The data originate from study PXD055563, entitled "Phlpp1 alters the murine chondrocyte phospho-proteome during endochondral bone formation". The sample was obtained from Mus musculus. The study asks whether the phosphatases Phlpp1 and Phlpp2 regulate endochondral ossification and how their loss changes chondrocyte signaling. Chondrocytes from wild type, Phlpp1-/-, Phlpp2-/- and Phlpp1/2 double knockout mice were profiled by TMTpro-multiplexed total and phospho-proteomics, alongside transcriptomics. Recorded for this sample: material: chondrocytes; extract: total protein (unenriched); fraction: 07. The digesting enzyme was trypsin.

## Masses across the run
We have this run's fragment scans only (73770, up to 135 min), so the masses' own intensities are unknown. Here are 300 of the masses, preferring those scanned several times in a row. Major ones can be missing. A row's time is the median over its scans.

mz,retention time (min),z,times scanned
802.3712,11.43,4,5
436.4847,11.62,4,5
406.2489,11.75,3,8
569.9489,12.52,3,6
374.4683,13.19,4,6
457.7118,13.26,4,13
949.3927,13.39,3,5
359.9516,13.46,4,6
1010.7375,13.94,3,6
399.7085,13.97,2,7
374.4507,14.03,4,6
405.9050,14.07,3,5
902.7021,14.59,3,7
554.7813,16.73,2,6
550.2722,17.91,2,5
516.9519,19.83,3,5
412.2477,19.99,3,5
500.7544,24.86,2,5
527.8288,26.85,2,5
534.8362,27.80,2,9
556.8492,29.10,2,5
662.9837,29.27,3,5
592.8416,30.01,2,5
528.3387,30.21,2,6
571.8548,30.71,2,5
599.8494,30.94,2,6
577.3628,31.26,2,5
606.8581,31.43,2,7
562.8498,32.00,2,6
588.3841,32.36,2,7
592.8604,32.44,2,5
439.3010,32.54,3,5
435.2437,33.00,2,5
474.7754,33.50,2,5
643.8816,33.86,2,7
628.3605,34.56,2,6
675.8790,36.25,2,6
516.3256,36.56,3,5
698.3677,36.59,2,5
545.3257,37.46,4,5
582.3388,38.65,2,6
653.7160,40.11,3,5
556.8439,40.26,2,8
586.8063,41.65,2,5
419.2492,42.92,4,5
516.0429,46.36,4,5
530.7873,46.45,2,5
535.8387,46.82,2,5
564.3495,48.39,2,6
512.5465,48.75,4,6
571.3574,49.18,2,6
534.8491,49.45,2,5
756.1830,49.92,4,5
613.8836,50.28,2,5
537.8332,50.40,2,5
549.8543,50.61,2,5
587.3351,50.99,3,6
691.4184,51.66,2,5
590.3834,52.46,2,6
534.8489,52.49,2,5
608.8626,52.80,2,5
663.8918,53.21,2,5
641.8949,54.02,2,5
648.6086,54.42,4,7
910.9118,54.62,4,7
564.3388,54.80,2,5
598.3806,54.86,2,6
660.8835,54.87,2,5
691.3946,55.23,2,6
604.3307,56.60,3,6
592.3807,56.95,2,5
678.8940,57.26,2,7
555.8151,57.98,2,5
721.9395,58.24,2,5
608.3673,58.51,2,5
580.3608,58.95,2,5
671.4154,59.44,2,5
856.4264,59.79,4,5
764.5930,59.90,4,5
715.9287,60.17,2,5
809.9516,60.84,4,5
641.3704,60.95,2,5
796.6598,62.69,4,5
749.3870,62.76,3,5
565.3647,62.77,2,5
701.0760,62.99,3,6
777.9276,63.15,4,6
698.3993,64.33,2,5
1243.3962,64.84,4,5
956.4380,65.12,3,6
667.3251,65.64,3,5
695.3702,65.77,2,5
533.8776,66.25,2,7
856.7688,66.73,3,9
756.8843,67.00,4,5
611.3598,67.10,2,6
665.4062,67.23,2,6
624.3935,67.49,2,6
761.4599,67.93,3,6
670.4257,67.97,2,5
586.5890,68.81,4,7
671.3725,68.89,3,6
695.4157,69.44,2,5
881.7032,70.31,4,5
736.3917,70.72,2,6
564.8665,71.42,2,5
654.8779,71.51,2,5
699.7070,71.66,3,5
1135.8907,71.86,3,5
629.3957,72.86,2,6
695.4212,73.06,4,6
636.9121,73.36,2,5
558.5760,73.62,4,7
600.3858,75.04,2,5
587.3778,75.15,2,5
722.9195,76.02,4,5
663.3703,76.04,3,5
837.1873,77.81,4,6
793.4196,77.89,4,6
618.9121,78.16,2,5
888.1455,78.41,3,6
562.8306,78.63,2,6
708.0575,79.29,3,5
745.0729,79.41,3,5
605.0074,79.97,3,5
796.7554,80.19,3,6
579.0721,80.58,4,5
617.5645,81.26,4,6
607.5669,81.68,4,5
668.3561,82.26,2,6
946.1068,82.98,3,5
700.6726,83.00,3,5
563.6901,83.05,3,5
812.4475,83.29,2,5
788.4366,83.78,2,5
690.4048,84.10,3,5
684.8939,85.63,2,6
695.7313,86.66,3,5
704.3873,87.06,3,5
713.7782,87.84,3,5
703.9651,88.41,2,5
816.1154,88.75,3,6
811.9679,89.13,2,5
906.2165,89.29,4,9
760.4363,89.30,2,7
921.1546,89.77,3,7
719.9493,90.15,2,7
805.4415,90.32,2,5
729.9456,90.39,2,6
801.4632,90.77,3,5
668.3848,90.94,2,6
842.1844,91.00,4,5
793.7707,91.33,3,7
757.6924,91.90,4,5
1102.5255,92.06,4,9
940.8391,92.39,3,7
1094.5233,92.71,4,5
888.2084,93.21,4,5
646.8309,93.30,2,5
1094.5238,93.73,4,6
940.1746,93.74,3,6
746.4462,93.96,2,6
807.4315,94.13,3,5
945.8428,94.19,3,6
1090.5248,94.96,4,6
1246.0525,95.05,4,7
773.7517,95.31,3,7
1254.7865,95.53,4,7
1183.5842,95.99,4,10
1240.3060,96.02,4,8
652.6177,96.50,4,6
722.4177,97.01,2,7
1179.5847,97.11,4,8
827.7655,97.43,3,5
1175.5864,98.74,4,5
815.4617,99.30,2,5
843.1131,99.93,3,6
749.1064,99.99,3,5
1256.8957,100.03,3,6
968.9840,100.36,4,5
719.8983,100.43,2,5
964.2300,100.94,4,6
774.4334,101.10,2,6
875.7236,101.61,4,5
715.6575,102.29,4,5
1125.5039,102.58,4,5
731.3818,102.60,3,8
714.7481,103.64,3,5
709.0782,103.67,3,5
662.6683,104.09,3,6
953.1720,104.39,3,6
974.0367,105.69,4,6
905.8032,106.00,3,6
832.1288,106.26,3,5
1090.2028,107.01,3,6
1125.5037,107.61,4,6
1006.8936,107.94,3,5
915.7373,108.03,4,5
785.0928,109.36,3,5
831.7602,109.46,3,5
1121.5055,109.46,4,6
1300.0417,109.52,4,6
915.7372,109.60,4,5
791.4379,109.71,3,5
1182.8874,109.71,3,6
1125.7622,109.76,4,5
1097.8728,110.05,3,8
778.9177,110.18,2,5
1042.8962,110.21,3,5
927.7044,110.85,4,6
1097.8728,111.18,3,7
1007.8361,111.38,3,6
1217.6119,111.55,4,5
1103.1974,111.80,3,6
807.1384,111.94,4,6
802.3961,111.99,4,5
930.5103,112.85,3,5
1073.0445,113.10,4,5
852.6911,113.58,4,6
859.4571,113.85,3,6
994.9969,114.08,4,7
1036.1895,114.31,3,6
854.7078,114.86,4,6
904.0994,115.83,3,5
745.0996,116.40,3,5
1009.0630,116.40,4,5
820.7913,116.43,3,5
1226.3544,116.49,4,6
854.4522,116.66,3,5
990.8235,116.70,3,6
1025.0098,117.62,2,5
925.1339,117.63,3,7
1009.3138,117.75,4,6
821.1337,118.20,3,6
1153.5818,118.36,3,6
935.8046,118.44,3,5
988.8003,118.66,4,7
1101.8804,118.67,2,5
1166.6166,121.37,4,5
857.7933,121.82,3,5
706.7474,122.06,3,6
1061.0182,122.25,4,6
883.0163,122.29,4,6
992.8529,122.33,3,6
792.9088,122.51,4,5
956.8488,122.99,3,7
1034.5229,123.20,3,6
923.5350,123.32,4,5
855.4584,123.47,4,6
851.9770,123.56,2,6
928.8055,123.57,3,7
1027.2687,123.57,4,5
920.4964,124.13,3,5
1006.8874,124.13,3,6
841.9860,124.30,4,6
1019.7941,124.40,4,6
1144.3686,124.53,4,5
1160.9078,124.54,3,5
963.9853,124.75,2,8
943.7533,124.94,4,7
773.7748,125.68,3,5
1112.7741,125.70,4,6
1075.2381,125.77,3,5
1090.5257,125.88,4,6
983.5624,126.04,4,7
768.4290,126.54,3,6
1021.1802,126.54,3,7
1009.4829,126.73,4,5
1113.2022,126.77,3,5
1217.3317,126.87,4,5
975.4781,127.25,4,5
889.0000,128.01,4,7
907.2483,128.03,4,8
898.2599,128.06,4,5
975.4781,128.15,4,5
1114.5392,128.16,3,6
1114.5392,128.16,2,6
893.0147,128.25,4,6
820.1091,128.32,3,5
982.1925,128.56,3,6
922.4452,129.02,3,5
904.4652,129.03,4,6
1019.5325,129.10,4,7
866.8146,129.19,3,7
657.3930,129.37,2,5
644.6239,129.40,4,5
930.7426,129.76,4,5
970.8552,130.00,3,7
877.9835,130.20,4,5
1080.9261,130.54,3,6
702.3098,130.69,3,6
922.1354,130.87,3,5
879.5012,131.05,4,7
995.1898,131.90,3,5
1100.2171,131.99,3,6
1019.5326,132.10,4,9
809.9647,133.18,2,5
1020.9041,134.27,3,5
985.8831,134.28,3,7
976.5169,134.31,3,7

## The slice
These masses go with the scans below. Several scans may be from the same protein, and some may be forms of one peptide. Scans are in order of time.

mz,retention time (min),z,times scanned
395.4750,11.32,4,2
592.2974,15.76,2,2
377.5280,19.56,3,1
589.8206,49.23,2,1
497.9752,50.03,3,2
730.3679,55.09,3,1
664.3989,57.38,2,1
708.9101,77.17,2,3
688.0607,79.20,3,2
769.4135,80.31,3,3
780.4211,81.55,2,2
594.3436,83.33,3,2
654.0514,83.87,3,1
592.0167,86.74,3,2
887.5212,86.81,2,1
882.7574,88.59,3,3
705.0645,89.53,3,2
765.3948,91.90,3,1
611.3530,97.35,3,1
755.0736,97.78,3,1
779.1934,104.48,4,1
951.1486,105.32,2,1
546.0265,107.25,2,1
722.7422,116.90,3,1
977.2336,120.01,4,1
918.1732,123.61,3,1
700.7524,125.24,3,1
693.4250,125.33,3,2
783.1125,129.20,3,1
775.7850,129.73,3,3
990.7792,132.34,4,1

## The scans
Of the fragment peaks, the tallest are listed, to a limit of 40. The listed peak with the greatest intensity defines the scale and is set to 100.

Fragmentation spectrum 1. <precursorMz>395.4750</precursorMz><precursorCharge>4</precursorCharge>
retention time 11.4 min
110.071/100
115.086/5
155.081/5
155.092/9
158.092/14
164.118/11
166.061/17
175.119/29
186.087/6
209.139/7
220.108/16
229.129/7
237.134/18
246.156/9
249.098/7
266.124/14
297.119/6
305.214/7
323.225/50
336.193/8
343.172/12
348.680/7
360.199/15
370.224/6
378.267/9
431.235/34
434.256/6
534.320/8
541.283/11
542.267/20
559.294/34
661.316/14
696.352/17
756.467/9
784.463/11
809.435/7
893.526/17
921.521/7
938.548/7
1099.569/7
Fragment matches:
mz,ion
110.071,immonium H
158.092,y1-NH3
175.119,y1
186.087,int AN
229.129,y2-NH3
246.156,y2
266.124,int HQ
305.214,tag ion
343.172,y3-NH3
348.680,y6²⁺
360.199,y3
431.235,y4
542.267,y5-NH3
559.294,y5
696.352,y6
809.435,y7
Putative peptide: [TMTpro]-VHQTLHQANAR, confident
Source protein: Cytoplasmic dynein 1 heavy chain 1 (Dync1h1, Q9JHU4)

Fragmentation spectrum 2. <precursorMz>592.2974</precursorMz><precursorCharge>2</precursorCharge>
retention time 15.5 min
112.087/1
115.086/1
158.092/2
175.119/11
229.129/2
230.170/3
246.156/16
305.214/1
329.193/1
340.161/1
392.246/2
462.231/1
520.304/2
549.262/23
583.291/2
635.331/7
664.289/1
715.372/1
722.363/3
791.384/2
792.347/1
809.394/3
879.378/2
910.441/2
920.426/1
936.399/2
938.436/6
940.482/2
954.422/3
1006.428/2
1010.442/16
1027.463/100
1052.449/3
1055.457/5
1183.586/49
Fragment matches:
mz,ion
112.087,immonium R-NH3
158.092,y1-NH3
175.119,y1
229.129,y2-NH3
246.156,y2
305.214,tag ion
392.246,b1
462.231,y4
520.304,b2
549.262,y5
583.291,prec-H2O²⁺
635.331,b3
664.289,y6
722.363,b4
791.384,b5-H2O
792.347,y7
809.394,b5
910.441,a6
920.426,b6-H2O
938.436,b6
1183.586,prec
Putative peptide: [TMTpro]-SQDSSEAR, confident
Source protein: G protein-coupled receptor associated sorting protein 3 (Gprasp3, Q6PB60)

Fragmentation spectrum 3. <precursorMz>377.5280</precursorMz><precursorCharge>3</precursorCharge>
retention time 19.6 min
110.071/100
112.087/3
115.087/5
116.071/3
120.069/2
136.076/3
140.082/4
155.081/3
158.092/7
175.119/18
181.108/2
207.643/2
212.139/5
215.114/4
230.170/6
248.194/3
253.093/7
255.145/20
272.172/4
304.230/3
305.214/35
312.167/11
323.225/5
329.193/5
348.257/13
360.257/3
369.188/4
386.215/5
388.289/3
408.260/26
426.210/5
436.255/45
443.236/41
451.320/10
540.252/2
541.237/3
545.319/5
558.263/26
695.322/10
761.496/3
Fragment matches:
mz,ion
110.071,immonium H
112.087,immonium R-NH3
155.081,int GP
158.092,y1-NH3
175.119,y1
253.093,int HD
255.145,y2-NH3
272.172,y2
305.214,tag ion
312.167,y3-NH3
329.193,y3
369.188,y4-NH3
386.215,y4
408.260,a1
426.210,y5-NH3
436.255,b1
443.236,y5
540.252,y6-H2O
541.237,y6-NH3
545.319,a2
558.263,y6
695.322,y7
Putative peptide: [TMTpro]-MHDGGGPR, confident
Source protein: Deoxyguanosine kinase, mitochondrial (Dguok, Q9QX60)

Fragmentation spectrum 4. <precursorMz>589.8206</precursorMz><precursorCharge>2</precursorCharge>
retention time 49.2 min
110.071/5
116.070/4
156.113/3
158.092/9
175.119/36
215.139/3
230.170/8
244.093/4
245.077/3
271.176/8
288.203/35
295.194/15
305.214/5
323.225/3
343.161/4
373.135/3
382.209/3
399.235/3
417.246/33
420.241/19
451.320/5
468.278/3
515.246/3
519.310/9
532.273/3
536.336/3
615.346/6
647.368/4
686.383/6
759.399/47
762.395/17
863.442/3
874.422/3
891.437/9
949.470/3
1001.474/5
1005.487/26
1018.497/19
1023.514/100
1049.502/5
Fragment matches:
mz,ion
158.092,y1-NH3
175.119,y1
244.093,int QD
245.077,int DE
271.176,y2-NH3
288.203,y2
305.214,tag ion
343.161,int VQD
373.135,int QDE
399.235,y3-H2O
417.246,y3
420.241,b1
515.246,y4-NH3
519.310,b2
532.273,y4
647.368,b3
759.399,y6
762.395,b4
863.442,a5
891.437,b5
Putative peptide: [TMTpro]-DVQDELR, confident
Source protein: Structural maintenance of chromosomes protein 2 (Smc2, Q8CG48)

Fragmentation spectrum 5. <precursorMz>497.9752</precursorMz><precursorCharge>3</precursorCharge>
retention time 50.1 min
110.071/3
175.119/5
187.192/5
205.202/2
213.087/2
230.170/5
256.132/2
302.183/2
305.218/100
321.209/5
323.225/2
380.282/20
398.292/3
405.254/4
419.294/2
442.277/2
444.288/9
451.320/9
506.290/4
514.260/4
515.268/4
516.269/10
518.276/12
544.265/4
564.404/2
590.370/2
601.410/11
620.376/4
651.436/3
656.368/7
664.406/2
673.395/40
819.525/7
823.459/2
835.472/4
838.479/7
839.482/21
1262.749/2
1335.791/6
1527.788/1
Fragment matches:
mz,ion
451.320,y1
564.404,y2
651.436,y3
656.368,b3-NH3
673.395,b3
819.525,y5
Putative peptide: [TMTpro]-RPDPASLK[TMTpro], confident
Source protein: Anamorsin (Ciapin1, Q8WTY4)

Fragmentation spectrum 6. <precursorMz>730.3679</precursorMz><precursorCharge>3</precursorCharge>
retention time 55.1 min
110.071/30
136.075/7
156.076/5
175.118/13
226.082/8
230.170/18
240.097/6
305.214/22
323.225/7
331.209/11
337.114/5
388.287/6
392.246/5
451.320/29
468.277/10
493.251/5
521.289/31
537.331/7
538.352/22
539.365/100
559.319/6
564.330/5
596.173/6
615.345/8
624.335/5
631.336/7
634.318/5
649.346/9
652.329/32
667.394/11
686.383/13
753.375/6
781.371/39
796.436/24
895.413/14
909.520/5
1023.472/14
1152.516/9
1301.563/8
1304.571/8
Fragment matches:
mz,ion
305.214,tag ion
392.246,b1
451.320,y1
521.289,b2
538.352,y2
624.335,a3
634.318,b3-H2O
652.329,b3
667.394,y3
753.375,a4
781.371,b4
796.436,y4
895.413,b5
909.520,y5
1023.472,b6
1152.516,b7
Putative peptide: [TMTpro]-SEMENQEQIEESK[TMTpro], confident
Source protein: Protein disulfide-isomerase TMX3 (Tmx3, Q8BXZ1)

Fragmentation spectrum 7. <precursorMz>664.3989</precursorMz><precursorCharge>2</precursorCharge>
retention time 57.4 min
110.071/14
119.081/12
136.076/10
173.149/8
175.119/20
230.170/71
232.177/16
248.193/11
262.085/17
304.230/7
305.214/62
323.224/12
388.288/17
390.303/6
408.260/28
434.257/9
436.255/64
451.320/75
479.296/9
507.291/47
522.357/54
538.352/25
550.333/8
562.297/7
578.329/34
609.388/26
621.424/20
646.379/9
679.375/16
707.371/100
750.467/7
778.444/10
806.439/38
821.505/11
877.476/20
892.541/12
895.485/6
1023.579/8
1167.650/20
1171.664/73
Fragment matches:
mz,ion
305.214,tag ion
408.260,a1
436.255,b1
451.320,y1
479.296,a2
507.291,b2
522.357,y2
550.333,a3
578.329,b3
621.424,y3
679.375,a4
707.371,b4
750.467,y4
778.444,a5
806.439,b5
821.505,y5
877.476,b6
892.541,y6
Putative peptide: [TMTpro]-MAAEVAK[TMTpro], confident
Source protein: Structural maintenance of chromosomes protein 2 (Smc2, Q8CG48)

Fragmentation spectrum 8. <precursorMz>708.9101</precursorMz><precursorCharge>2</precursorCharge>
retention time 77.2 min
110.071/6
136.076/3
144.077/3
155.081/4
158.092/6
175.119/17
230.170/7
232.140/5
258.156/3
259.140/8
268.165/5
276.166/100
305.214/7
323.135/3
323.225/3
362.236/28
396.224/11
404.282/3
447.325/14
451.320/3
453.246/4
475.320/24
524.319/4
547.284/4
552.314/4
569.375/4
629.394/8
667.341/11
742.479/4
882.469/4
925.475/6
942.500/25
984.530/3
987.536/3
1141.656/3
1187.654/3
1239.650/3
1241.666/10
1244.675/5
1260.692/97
Fragment matches:
mz,ion
155.081,int PG
158.092,y1-NH3
175.119,y1
258.156,y2-H2O
259.140,y2-NH3
268.165,int IPG
276.166,y2
305.214,tag ion
362.236,b1
396.224,int PGLQ
447.325,a2
453.246,int PGLQG
475.320,b2
547.284,y5
552.314,int PGLQGV
629.394,b4
742.479,b5
925.475,y9-NH3
942.500,y9
1141.656,b9
Putative peptide: [TMTpro]-GIPGLQGVDTR, confident
Source protein: Multifunctional protein CAD (Cad, B2RQC6)

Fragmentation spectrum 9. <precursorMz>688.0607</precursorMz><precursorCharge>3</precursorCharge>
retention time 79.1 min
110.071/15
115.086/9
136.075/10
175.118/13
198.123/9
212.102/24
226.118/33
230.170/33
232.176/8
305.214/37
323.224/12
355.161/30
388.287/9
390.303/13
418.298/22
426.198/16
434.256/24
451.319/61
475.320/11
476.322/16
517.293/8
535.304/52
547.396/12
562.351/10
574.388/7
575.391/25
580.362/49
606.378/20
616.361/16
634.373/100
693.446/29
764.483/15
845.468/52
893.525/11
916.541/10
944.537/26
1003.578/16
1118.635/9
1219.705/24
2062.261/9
Fragment matches:
mz,ion
198.123,int PQ-CO
212.102,int PN
226.118,int PQ
305.214,tag ion
355.161,int PQE
426.198,int PQEA
434.256,b1
451.319,y1
517.293,b2-H2O
535.304,b2
562.351,y2-H2O
580.362,y2
606.378,a3
616.361,b3-H2O
634.373,b3
693.446,y3
764.483,y4
845.468,b5
893.525,y5
916.541,a6
944.537,b6
1003.578,y6-H2O
1118.635,y7
Putative peptide: [TMTpro]-ETVPNVPQEALEK[TMTpro], confident
Source protein: von Willebrand factor A domain-containing protein 8 (Vwa8, Q8CC88)

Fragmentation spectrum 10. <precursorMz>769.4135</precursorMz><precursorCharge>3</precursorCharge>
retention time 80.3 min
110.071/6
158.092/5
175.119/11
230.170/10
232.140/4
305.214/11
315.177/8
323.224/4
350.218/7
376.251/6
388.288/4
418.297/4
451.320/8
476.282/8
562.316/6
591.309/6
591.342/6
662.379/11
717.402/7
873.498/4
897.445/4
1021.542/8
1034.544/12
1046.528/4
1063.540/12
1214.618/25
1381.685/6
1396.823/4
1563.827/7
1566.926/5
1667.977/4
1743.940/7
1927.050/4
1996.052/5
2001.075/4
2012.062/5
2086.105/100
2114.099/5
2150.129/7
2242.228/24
Fragment matches:
mz,ion
158.092,y1-NH3
175.119,y1
232.140,y2
305.214,tag ion
376.251,b1
591.342,b4
662.379,b5
1046.528,y10-CH4SO
1214.618,y12-CH4SO
1396.823,b12
1566.926,b14
1667.977,b15
2114.099,b19-H2O
Putative peptide: [TMTpro]-AASGAPLRPATVLGTM[Oxidation]EMGR, tentative; else [TMTpro]-AASGAPLRPATVLGTMEM[Oxidation]GR, doubtful
Same sequence; the site is what is uncertain.
Source protein: Aflatoxin B1 aldehyde reductase member 2 (Akr7a2, Q8CG76)

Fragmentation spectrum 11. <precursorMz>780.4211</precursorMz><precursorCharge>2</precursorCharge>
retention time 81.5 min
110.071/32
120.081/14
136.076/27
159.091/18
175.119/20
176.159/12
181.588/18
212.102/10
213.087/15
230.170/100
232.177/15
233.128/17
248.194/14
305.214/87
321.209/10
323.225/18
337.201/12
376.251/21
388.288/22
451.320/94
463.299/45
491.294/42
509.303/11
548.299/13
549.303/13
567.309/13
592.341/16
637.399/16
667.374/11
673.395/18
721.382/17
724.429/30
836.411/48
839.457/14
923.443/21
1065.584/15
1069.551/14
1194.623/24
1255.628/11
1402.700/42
Fragment matches:
mz,ion
159.091,immonium W
305.214,tag ion
451.320,y1
463.299,a1
491.294,b1
592.341,b2
637.399,y2
721.382,b3
724.429,y3
836.411,b4
839.457,y4
923.443,b5
1069.551,y6
Putative peptide: [TMTpro]-WTEDSWK[TMTpro], confident
Source protein: Poly(A)-specific ribonuclease PARN (Parn, Q8VDG3)

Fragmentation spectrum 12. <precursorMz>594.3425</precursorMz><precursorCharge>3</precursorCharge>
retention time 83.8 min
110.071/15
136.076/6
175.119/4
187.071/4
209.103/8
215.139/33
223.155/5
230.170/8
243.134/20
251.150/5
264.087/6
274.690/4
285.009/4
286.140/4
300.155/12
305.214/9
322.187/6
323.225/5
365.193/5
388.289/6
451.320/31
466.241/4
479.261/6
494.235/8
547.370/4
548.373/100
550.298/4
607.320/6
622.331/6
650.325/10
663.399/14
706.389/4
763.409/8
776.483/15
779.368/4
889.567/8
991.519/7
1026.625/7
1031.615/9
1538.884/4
Fragment matches:
mz,ion
110.071,immonium H
187.071,int EG
209.103,int AH
215.139,a2
223.155,int HI-CO
243.134,b2
251.150,int HI
274.690,y2²⁺
286.140,int EGV
300.155,b3
305.214,tag ion
322.187,int AHI
365.193,int GVAH
451.320,y1
479.261,int HIID
548.373,y2
663.399,y3
776.483,y4
889.567,y5
1026.625,y6
1538.884,y12
Putative peptide: LEGVEGVAHIIDPK[TMTpro], confident
Source protein: Cytoplasmic dynein 1 heavy chain 1 (Dync1h1, Q9JHU4)

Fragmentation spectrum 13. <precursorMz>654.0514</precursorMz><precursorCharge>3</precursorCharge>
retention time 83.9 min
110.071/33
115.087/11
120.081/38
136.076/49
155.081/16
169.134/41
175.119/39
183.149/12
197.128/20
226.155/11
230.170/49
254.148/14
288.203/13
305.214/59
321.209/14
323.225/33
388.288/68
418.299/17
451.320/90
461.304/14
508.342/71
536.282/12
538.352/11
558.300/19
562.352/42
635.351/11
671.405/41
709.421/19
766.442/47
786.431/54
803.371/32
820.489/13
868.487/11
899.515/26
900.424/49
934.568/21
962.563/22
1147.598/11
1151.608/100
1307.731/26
Fragment matches:
mz,ion
120.081,immonium F
136.076,immonium Y
254.148,int GPV
305.214,tag ion
451.320,y1
508.342,y2
562.352,b2
671.405,y3
709.421,b3
766.442,b4
786.431,y4
899.515,y5
934.568,a6
962.563,b6
Putative peptide: K[TMTpro]EFGPVVIDYGK[TMTpro], confident
Source protein: Cytoplasmic dynein 1 heavy chain 1 (Dync1h1, Q9JHU4)

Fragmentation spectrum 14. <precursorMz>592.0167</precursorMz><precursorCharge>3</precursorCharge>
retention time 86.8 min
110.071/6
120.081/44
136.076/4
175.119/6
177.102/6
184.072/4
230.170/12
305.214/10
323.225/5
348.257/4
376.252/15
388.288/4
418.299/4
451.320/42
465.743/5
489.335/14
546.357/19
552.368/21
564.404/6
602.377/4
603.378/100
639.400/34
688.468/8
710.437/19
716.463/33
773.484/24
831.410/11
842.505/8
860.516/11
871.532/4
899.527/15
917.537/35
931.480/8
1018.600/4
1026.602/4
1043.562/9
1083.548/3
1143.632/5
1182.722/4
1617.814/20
Fragment matches:
mz,ion
120.081,immonium F
305.214,tag ion
348.257,a1
376.252,b1
451.320,y1
489.335,b2
546.357,b3
552.368,y2
603.378,b4
639.400,y3
688.468,a5
710.437,y4
716.463,b5
773.484,b6
842.505,b7-H2O
860.516,b7
899.527,b8-H2O
917.537,b8
Putative peptide: [TMTpro]-ALGGLGSGFASTK[TMTpro], confident
Source protein: Multifunctional protein CAD (Cad, B2RQC6)

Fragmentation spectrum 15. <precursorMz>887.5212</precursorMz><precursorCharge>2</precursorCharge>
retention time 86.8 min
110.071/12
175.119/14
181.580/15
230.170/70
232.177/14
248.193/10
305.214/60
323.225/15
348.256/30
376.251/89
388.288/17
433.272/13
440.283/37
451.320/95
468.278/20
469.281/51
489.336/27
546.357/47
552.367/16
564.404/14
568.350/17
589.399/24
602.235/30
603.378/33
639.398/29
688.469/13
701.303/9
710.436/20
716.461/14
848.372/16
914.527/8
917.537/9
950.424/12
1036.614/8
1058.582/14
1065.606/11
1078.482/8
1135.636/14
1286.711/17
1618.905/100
Same neutral mass as scan 14, at another charge and at about the same time. Shared peaks include scan 14's b3, b4, b5, b8, y1, y2, y3 and y4.
Fragment matches:
mz,ion
305.214,tag ion
348.256,a1
376.251,b1
451.320,y1
489.336,b2
546.357,b3
552.367,y2
603.378,b4
639.398,y3
688.469,a5
710.436,y4
716.461,b5
914.527,y6
917.537,b8
1058.582,y8
1135.636,b10
Putative peptide: [TMTpro]-ALGGLGSGFASTK[TMTpro], confident
Source protein: Multifunctional protein CAD (Cad, B2RQC6)

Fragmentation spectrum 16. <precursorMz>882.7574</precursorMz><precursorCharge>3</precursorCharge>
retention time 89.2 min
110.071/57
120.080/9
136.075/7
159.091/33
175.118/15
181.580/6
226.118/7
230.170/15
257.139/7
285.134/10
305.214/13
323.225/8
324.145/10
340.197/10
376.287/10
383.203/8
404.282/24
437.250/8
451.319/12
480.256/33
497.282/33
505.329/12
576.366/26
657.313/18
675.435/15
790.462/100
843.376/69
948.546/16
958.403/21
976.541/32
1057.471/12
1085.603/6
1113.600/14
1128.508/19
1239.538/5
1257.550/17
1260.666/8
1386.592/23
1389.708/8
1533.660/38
Fragment matches:
mz,ion
110.071,immonium H
120.080,immonium F
159.091,immonium W
175.118,y1
226.118,int PQ
257.139,int HF-CO
285.134,int HF
305.214,tag ion
324.145,int WH
376.287,a1
383.203,y3-NH3
404.282,b1
480.256,y4-NH3
497.282,y4
505.329,b2
576.366,b3
657.313,y5
675.435,b4
790.462,b5
843.376,y7
948.546,a6
958.403,y8
976.541,b6
1057.471,y9
1085.603,a7
1113.600,b7
1128.508,y10
1239.538,y11-H2O
1257.550,y11
1260.666,b8
1386.592,y12
1389.708,b9
1533.660,y13
Putative peptide: [TMTpro]-VTAVDWHFEEAVDGEC[Carbamidomethyl]PPQR, confident
Source protein: Multifunctional protein CAD (Cad, B2RQC6)

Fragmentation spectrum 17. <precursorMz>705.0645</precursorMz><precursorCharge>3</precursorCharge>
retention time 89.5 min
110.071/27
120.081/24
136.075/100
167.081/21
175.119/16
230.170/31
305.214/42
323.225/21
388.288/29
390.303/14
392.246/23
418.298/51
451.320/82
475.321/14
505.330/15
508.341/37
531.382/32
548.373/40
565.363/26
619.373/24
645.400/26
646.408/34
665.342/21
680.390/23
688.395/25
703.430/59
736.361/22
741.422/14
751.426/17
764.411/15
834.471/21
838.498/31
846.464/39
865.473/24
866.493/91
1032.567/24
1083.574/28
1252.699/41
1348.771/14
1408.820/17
Fragment matches:
mz,ion
136.075,immonium Y
305.214,tag ion
390.303,a1
418.298,b1
451.320,y1
531.382,b2
565.363,y2
646.408,b3
680.390,y3
703.430,b4
751.426,y4
838.498,a5
865.473,y5
866.493,b5
1032.567,b7-H2O
Putative peptide: [TMTpro]-LIN[Deamidated]GYPSVVNADNK[TMTpro], confident
Source protein: PAX3- and PAX7-binding protein 1 (Paxbp1, P58501)

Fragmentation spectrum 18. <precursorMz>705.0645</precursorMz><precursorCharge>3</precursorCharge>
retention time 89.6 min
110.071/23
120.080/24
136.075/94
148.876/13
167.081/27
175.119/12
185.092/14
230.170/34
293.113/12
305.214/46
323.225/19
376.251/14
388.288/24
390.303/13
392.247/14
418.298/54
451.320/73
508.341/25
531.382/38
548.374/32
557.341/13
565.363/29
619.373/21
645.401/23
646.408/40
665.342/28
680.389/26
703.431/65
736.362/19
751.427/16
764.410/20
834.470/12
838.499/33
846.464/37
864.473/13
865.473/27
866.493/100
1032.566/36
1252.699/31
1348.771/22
The same precursor as scan 17 and at about the same time. Shared peaks include that scan's b3, b4, b5, y1, y2, y3, y4 and y5.
Fragment matches:
mz,ion
136.075,immonium Y
167.081,int PS-H2O
185.092,int PS
305.214,tag ion
390.303,a1
418.298,b1
451.320,y1
531.382,b2
565.363,y2
646.408,b3
680.389,y3
703.431,b4
751.427,y4
838.499,a5
865.473,y5
866.493,b5
1032.566,b7-H2O
Putative peptide: [TMTpro]-LIN[Deamidated]GYPSVVNADNK[TMTpro], confident
Source protein: PAX3- and PAX7-binding protein 1 (Paxbp1, P58501)

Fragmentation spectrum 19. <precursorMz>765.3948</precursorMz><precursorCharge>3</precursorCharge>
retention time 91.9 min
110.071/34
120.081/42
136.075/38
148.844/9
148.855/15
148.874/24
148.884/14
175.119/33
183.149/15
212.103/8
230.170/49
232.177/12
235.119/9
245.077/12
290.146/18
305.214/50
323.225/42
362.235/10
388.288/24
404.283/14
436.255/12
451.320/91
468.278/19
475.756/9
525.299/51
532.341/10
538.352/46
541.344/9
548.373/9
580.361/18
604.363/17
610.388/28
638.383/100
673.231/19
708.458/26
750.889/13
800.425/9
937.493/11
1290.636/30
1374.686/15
Fragment matches:
mz,ion
120.081,immonium F
136.075,immonium Y
245.077,int DE
305.214,tag ion
451.320,y1
468.278,b1
525.299,b2
538.352,y2
610.388,a3
638.383,b3
673.231,int PSDEED
708.458,y4
937.493,b6
Putative peptide: [TMTpro]-YGIPSDEEDEFGLSK[TMTpro], confident
Source protein: Multifunctional protein CAD (Cad, B2RQC6)

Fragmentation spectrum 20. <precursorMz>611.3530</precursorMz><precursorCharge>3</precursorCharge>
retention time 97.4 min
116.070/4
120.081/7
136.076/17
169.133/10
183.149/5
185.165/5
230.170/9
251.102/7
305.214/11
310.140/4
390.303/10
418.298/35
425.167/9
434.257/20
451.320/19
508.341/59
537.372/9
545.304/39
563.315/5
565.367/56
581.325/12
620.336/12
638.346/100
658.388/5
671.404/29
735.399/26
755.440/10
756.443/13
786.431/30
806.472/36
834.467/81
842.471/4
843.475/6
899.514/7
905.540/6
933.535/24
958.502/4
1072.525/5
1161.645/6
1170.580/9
Against scan 13, the neutral mass is about 128.10 Da lighter. Recurring here: scan 13's y1, y2, y3, y4 and y5. Shifted by that mass: that scan's b2 to 434.257 (b1 here), b3 to 581.325 (b2 here), b4 to 638.346 (b3 here), b6 to 834.467 (b5 here).
Fragment matches:
mz,ion
120.081,immonium F
136.076,immonium Y
305.214,tag ion
434.257,b1
451.320,y1
508.341,y2
563.315,b2-H2O
581.325,b2
620.336,b3-H2O
638.346,b3
671.404,y3
735.399,b4
786.431,y4
806.472,a5
834.467,b5
899.514,y5
905.540,a6
933.535,b6
1161.645,b8
Putative peptide: [TMTpro]-EFGPVVIDYGK[TMTpro], confident
Source protein: Cytoplasmic dynein 1 heavy chain 1 (Dync1h1, Q9JHU4)
Further peaks fit a co-eluting peptide: [TMTpro]-LFPPDDSPLPVSSR (3+, m/z 611.00): y5 545.304, b2 565.367, y6 658.388, y7 755.440, y8 842.471, y10 1072.525

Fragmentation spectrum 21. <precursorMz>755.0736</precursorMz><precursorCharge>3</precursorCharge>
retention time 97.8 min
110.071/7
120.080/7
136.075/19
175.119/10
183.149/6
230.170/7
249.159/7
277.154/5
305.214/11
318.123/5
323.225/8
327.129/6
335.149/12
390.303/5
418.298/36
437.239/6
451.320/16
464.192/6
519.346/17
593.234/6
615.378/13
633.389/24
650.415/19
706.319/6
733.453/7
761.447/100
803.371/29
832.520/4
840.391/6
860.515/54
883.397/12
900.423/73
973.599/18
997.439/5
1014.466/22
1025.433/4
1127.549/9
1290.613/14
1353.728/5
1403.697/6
Fragment matches:
mz,ion
136.075,immonium Y
175.119,y1
249.159,int IY-CO
277.154,int IY
305.214,tag ion
318.123,y2-NH3
335.149,y2
390.303,a1
418.298,b1
437.239,int PPIE
464.192,y3
519.346,b2
593.234,y4
615.378,b3-H2O
633.389,b3
706.319,y5
733.453,a4
761.447,b4
803.371,y6
832.520,a5
860.515,b5
883.397,y7-NH3
900.423,y7
973.599,b6
997.439,y8-NH3
1014.466,y8
1127.549,y9
1290.613,y10
1403.697,y11
Putative peptide: [TMTpro]-ITNQVIYLNPPIEEC[Carbamidomethyl]R, confident
Source protein: Cytoplasmic dynein 1 heavy chain 1 (Dync1h1, Q9JHU4)

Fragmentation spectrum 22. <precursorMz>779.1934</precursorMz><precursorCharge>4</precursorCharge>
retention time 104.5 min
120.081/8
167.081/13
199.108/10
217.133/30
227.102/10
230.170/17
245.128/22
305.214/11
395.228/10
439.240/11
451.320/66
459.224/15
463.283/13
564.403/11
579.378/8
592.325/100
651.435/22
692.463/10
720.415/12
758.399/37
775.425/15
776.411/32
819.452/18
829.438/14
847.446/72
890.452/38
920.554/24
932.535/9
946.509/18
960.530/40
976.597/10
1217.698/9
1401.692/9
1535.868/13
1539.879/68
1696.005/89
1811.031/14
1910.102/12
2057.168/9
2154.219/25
Fragment matches:
mz,ion
120.081,immonium F
199.108,int EP-CO
217.133,int PF-CO
227.102,int EP
245.128,int PF
305.214,tag ion
439.240,int PNAR
451.320,y1
459.224,int PFVD
463.283,b2
564.403,y2
592.325,b3
651.435,y3
758.399,b5-H2O
776.411,b5
819.452,a6
829.438,b6-H2O
847.446,b6
932.535,a7
960.530,b7
976.597,y6
1696.005,y13
1811.031,y14
1910.102,y15
2057.168,y16
2154.219,y17
Putative peptide: [TMTpro]-GTEPSALPFVDPNARPLAPEVSIK[TMTpro], confident
Source protein: Multifunctional protein CAD (Cad, B2RQC6)

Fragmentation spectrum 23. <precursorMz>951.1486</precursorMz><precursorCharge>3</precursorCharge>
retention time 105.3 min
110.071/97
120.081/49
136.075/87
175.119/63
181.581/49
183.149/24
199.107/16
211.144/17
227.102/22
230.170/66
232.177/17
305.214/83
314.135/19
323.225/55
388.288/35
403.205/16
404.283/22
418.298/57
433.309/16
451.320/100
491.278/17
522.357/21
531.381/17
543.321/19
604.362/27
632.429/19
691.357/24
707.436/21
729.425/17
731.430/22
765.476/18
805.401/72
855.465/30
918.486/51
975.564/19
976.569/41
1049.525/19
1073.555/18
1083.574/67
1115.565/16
Fragment matches:
mz,ion
120.081,immonium F
136.075,immonium Y
305.214,tag ion
314.135,int PES
433.309,y1-H2O
451.320,y1
491.278,b2
691.357,b4
765.476,y4
805.401,b5
918.486,b6
1049.525,b7
Putative peptide: [TMTpro]-ADAENLMYVADPESFEVNTK[TMTpro], fairly confident
Source protein: Protein ECT2 (Ect2, Q07139)

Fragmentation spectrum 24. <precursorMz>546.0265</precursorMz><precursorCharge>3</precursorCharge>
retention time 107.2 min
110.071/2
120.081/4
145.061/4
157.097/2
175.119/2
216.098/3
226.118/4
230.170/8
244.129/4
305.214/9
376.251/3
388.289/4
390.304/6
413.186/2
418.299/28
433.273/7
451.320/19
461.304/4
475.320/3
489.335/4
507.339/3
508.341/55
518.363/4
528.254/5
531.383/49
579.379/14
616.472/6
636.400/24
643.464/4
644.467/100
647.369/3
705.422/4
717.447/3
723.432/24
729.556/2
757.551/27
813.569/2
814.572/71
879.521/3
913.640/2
Fragment matches:
mz,ion
145.061,int SG
157.097,int GV
216.098,int SGA
226.118,int GVS-H2O
244.129,int GVS
305.214,tag ion
390.304,a1
418.299,b1
451.320,y1
508.341,y2
531.383,b2
579.379,y3
616.472,a3
636.400,y4
644.467,b3
705.422,y5-H2O
723.432,y5
729.556,a4
757.551,b4
814.572,b5
879.521,y7
913.640,b6
Putative peptide: [TMTpro]-LLLIGVSGAGK[TMTpro], confident
Source protein: Cytoplasmic dynein 1 heavy chain 1 (Dync1h1, Q9JHU4)

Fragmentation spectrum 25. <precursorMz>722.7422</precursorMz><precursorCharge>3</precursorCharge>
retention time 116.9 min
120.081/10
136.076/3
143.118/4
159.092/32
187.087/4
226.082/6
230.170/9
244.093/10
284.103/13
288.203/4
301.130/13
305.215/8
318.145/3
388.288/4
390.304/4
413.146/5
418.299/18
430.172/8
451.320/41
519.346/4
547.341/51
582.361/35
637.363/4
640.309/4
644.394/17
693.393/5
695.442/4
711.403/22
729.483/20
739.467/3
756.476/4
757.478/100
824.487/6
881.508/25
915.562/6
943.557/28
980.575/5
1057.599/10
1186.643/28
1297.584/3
Fragment matches:
mz,ion
159.092,immonium W
226.082,int NE-H2O
244.093,int NE
301.130,int WN
305.215,tag ion
390.304,a1
418.299,b1
430.172,int WNE
451.320,y1
519.346,a2
547.341,b2
582.361,y2
640.309,int PIWNE
644.394,b3
693.393,y3-H2O
711.403,y3
729.483,a4
739.467,b4-H2O
757.478,b4
824.487,y4
881.508,y5
915.562,a5
943.557,b5
980.575,y6
1057.599,b6
1186.643,b7
Putative peptide: [TMTpro]-LEPIWNEVGLEMK[TMTpro], confident
Source protein: Protein disulfide-isomerase TMX3 (Tmx3, Q8BXZ1)

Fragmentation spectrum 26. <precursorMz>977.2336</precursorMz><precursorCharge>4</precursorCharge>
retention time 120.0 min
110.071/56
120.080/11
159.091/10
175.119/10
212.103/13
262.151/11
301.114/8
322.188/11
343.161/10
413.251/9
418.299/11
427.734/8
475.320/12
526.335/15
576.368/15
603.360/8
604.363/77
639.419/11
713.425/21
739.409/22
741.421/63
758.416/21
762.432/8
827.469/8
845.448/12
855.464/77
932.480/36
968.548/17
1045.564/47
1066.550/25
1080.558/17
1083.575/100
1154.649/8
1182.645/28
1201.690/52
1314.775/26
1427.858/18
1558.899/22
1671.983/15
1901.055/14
Fragment matches:
mz,ion
110.071,immonium H
120.080,immonium F
159.091,immonium W
175.119,y1
322.188,y2
762.432,b4
Putative peptide: [TMTpro]-QIDTVAAEWPAQTNYLYLTYWGNTHDLDFR, tentative; else [TMTpro]-MC[Carbamidomethyl]EGPSRISGPIPPDPTLC[Carbamidomethyl]PDYYRRPASAQGR, doubtful
Another sequence also explains some of the peaks.
Source protein: Multifunctional protein CAD (Cad, B2RQC6), if the peptide is right

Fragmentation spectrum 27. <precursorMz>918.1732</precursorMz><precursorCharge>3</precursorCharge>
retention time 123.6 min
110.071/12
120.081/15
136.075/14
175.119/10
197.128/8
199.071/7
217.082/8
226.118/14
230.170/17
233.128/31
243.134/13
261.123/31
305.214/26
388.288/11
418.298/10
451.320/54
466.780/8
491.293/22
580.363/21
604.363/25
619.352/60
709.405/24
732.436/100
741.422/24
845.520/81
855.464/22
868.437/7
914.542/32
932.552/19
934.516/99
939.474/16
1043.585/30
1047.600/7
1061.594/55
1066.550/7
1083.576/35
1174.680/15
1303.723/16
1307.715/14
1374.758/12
Fragment matches:
mz,ion
136.075,immonium Y
199.071,int SE-H2O
217.082,int SE
226.118,int PQ
233.128,int PY-CO
243.134,int EL
261.123,int PY
305.214,tag ion
451.320,y1
491.293,b1
580.363,y2
619.352,b2
709.405,y3
732.436,b3
845.520,b4
914.542,b5-H2O
932.552,b5
934.516,y5
1043.585,b6-H2O
1047.600,y6
1061.594,b6
1174.680,b7
1303.723,b8
1307.715,y8
1374.758,b9
Putative peptide: [TMTpro]-WQLLSELEAAPYLPQEEK[TMTpro], confident
Source protein: General transcription factor 3C polypeptide 2 (Gtf3c2, Q8BL74)

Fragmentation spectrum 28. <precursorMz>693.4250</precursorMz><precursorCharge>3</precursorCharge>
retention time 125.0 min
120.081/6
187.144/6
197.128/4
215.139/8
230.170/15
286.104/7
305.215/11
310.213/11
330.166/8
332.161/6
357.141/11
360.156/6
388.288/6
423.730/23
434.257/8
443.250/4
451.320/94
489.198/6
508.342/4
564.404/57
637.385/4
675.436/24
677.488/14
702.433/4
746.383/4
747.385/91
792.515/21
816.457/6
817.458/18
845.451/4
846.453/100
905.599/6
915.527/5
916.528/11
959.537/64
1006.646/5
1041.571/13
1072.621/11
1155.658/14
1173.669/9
Fragment matches:
mz,ion
187.144,int LT-CO
197.128,int LT-H2O
215.139,int LT
305.215,tag ion
330.166,int TLD
434.257,b1
443.250,int LTLD
451.320,y1
564.404,y2
677.488,y3
747.385,b4
792.515,y4
846.453,b5
905.599,y5
959.537,b6
1006.646,y6
1072.621,b7
1155.658,b8-H2O
1173.669,b8
Putative peptide: [TMTpro]-ESPEVLLTLDILK[TMTpro], confident
Source protein: Cytoplasmic dynein 1 heavy chain 1 (Dync1h1, Q9JHU4)

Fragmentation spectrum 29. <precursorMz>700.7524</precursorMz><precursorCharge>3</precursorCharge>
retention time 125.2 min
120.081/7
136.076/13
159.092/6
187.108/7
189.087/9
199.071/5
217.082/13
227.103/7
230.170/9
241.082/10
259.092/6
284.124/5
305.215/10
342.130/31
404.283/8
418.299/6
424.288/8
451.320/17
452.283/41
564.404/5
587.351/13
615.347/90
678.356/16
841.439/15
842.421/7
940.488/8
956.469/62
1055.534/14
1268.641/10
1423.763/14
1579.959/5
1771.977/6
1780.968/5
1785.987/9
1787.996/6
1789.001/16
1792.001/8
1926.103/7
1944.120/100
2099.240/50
Fragment matches:
mz,ion
305.215,tag ion
451.320,y1
564.404,y2
1423.763,b10
1579.959,y11
Putative peptide: [TMTpro]-ESPEVLLTLDILK[TMTpro] + a sodium ion in place of a proton (+21.982 Da) (site open), tentative
Source protein: Cytoplasmic dynein 1 heavy chain 1 (Dync1h1, Q9JHU4), if the peptide is right

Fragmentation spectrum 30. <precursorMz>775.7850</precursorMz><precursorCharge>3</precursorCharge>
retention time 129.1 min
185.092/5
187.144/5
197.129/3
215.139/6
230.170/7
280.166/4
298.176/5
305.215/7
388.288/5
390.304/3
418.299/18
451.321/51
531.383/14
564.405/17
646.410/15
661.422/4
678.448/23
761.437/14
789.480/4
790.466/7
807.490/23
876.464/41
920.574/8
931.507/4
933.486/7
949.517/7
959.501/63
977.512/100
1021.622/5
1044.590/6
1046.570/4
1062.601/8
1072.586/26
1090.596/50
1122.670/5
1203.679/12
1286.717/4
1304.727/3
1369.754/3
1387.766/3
Fragment matches:
mz,ion
187.144,int TI-CO
197.129,int TI-H2O
215.139,int TI
305.215,tag ion
390.304,a1
418.299,b1
451.321,y1
531.383,b2
564.405,y2
646.410,b3
661.422,y3-NH3
678.448,y3
761.437,b4
789.480,y4-H2O
790.466,y4-NH3
807.490,y4
876.464,b5
920.574,y5
949.517,a6
959.501,b6-H2O
977.512,b6
1021.622,y6
1062.601,a7
1072.586,b7-H2O
1090.596,b7
1122.670,y7
1203.679,b8
1286.717,b9-H2O
1304.727,b9
1387.766,b10-H2O
Putative peptide: [TMTpro]-ILDDDTIITTLENLK[TMTpro], confident
Source protein: Cytoplasmic dynein 1 heavy chain 1 (Dync1h1, Q9JHU4)

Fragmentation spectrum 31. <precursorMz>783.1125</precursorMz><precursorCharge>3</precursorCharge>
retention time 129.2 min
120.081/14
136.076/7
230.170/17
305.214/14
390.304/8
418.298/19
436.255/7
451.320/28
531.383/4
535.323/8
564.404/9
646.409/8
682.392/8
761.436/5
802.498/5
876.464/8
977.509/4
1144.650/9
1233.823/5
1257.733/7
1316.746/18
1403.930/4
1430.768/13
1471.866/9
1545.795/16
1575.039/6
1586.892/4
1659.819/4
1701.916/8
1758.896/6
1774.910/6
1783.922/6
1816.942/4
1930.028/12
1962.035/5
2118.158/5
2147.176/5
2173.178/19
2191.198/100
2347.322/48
Relative to scan 30, this peptide measures about 21.98 Da heavier. The peaks in common include scan 30's b1, b2, b3, b4, b5, b6, y1 and y2. Moved by the same mass: that scan's y7 to 1144.650.
Fragment matches:
mz,ion
305.214,tag ion
390.304,a1
418.298,b1
451.320,y1
531.383,b2
564.404,y2
646.409,b3
761.436,b4
876.464,b5
977.509,b6
1144.650,y7
1257.733,y8
1471.866,y10
1586.892,y11
1701.916,y12
1783.922,b13
1816.942,y13
1930.028,y14
2347.322,prec
Putative peptide: [TMTpro]-ILDDDTIITTLENLK[TMTpro] with a sodium ion in place of a proton (+21.982 Da); the site is not settled, fairly confident
Source protein: Cytoplasmic dynein 1 heavy chain 1 (Dync1h1, Q9JHU4)

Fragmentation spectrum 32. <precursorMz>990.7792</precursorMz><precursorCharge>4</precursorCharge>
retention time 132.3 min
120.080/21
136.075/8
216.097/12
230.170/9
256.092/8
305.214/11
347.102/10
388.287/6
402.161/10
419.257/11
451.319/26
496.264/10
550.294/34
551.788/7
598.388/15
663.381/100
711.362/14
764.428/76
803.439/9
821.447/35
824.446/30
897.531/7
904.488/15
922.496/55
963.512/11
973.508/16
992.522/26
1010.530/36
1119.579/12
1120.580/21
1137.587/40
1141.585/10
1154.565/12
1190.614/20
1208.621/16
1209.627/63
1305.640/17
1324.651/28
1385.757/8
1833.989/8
Fragment matches:
mz,ion
120.080,immonium F
305.214,tag ion
451.319,y1
598.388,y2
663.381,y9²⁺
711.362,b4
824.446,b5
897.531,y5
1141.585,b8-H2O
1385.757,b10
1833.989,y14
Putative peptide: [TMTpro]-DFGSIFSTLLPGANAM[Oxidation]LAPPEGQTVLDGLEFK[TMTpro], fairly confident
Source protein: Structural maintenance of chromosomes protein 2 (Smc2, Q8CG48)

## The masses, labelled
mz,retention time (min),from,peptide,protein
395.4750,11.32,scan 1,[TMTpro]-VHQTLHQANAR,Dync1h1
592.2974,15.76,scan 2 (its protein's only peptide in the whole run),[TMTpro]-SQDSSEAR,Gprasp3 (rests on one peptide)
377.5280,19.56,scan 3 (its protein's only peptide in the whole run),[TMTpro]-MHDGGGPR,Dguok (rests on one peptide)
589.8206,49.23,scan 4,[TMTpro]-DVQDELR,Smc2
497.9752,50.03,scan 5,[TMTpro]-RPDPASLK[TMTpro],Ciapin1
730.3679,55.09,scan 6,[TMTpro]-SEMENQEQIEESK[TMTpro],Tmx3
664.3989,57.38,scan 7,[TMTpro]-MAAEVAK[TMTpro],Smc2
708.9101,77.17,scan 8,[TMTpro]-GIPGLQGVDTR,Cad
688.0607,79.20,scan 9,[TMTpro]-ETVPNVPQEALEK[TMTpro],Vwa8
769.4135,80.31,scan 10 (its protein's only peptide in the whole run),[TMTpro]-AASGAPLRPATVLGTM[Oxidation]EMGR (site uncertain),Akr7a2 (rests on one peptide)
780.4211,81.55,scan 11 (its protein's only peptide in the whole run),[TMTpro]-WTEDSWK[TMTpro],Parn (rests on one peptide)
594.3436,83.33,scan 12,LEGVEGVAHIIDPK[TMTpro],Dync1h1
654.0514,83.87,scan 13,K[TMTpro]EFGPVVIDYGK[TMTpro],Dync1h1
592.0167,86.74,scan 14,[TMTpro]-ALGGLGSGFASTK[TMTpro],Cad
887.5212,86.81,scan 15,[TMTpro]-ALGGLGSGFASTK[TMTpro],Cad
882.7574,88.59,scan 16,[TMTpro]-VTAVDWHFEEAVDGEC[Carbamidomethyl]PPQR,Cad
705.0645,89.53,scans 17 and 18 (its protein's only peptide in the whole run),[TMTpro]-LIN[Deamidated]GYPSVVNADNK[TMTpro],Paxbp1 (rests on one peptide)
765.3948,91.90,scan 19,[TMTpro]-YGIPSDEEDEFGLSK[TMTpro],Cad
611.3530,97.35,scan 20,[TMTpro]-EFGPVVIDYGK[TMTpro],Dync1h1
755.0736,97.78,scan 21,[TMTpro]-ITNQVIYLNPPIEEC[Carbamidomethyl]R,Dync1h1
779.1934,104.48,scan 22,[TMTpro]-GTEPSALPFVDPNARPLAPEVSIK[TMTpro],Cad
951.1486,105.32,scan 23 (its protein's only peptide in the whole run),[TMTpro]-ADAENLMYVADPESFEVNTK[TMTpro],Ect2 (rests on one peptide)
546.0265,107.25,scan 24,[TMTpro]-LLLIGVSGAGK[TMTpro],Dync1h1
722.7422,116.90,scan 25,[TMTpro]-LEPIWNEVGLEMK[TMTpro],Tmx3
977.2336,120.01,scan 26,[TMTpro]-QIDTVAAEWPAQTNYLYLTYWGNTHDLDFR (uncertain),"Cad, if the peptide is right"
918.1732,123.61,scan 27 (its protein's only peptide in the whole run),[TMTpro]-WQLLSELEAAPYLPQEEK[TMTpro],Gtf3c2 (rests on one peptide)
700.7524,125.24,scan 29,"[TMTpro]-ESPEVLLTLDILK[TMTpro], carrying a sodium ion in place of a proton (+21.982 Da) at an undetermined site (only a guess)","Dync1h1, if the peptide is right"
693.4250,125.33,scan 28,[TMTpro]-ESPEVLLTLDILK[TMTpro],Dync1h1
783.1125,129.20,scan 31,[TMTpro]-ILDDDTIITTLENLK[TMTpro] with a sodium ion in place of a proton (+21.982 Da) (unlocalised),Dync1h1
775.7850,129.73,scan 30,[TMTpro]-ILDDDTIITTLENLK[TMTpro],Dync1h1
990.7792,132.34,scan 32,[TMTpro]-DFGSIFSTLLPGANAM[Oxidation]LAPPEGQTVLDGLEFK[TMTpro],Smc2

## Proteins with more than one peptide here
- Scans 1, 12, 13, 20, 21, 24, 28, 30 and 31: 8 peptides of Cytoplasmic dynein 1 heavy chain 1 (Dync1h1, Q9JHU4). These scans cover residues 291-303, 962-977, 1098-1109, 2242-2255, 2931-2941, 3148-3158 and 3758-3772 of its 4644 residues. Scan 29 may belong here too.
- Scans 4, 7 and 32: 3 peptides of Structural maintenance of chromosomes protein 2 (Smc2, Q8CG48). These scans cover residues 683-689, 857-863 and 1040-1071 of its 1191 residues.
- Scans 6 and 25: 2 peptides of Protein disulfide-isomerase TMX3 (Tmx3, Q8BXZ1). These scans cover residues 62-74 and 418-430 of its 456 residues.
- Scans 8, 14, 15, 16, 19 and 22: 5 peptides of Multifunctional protein CAD (Cad, B2RQC6). These scans cover residues 60-74, 112-122, 142-165, 559-571 and 1359-1378 of its 2225 residues. Scan 26 may belong here too.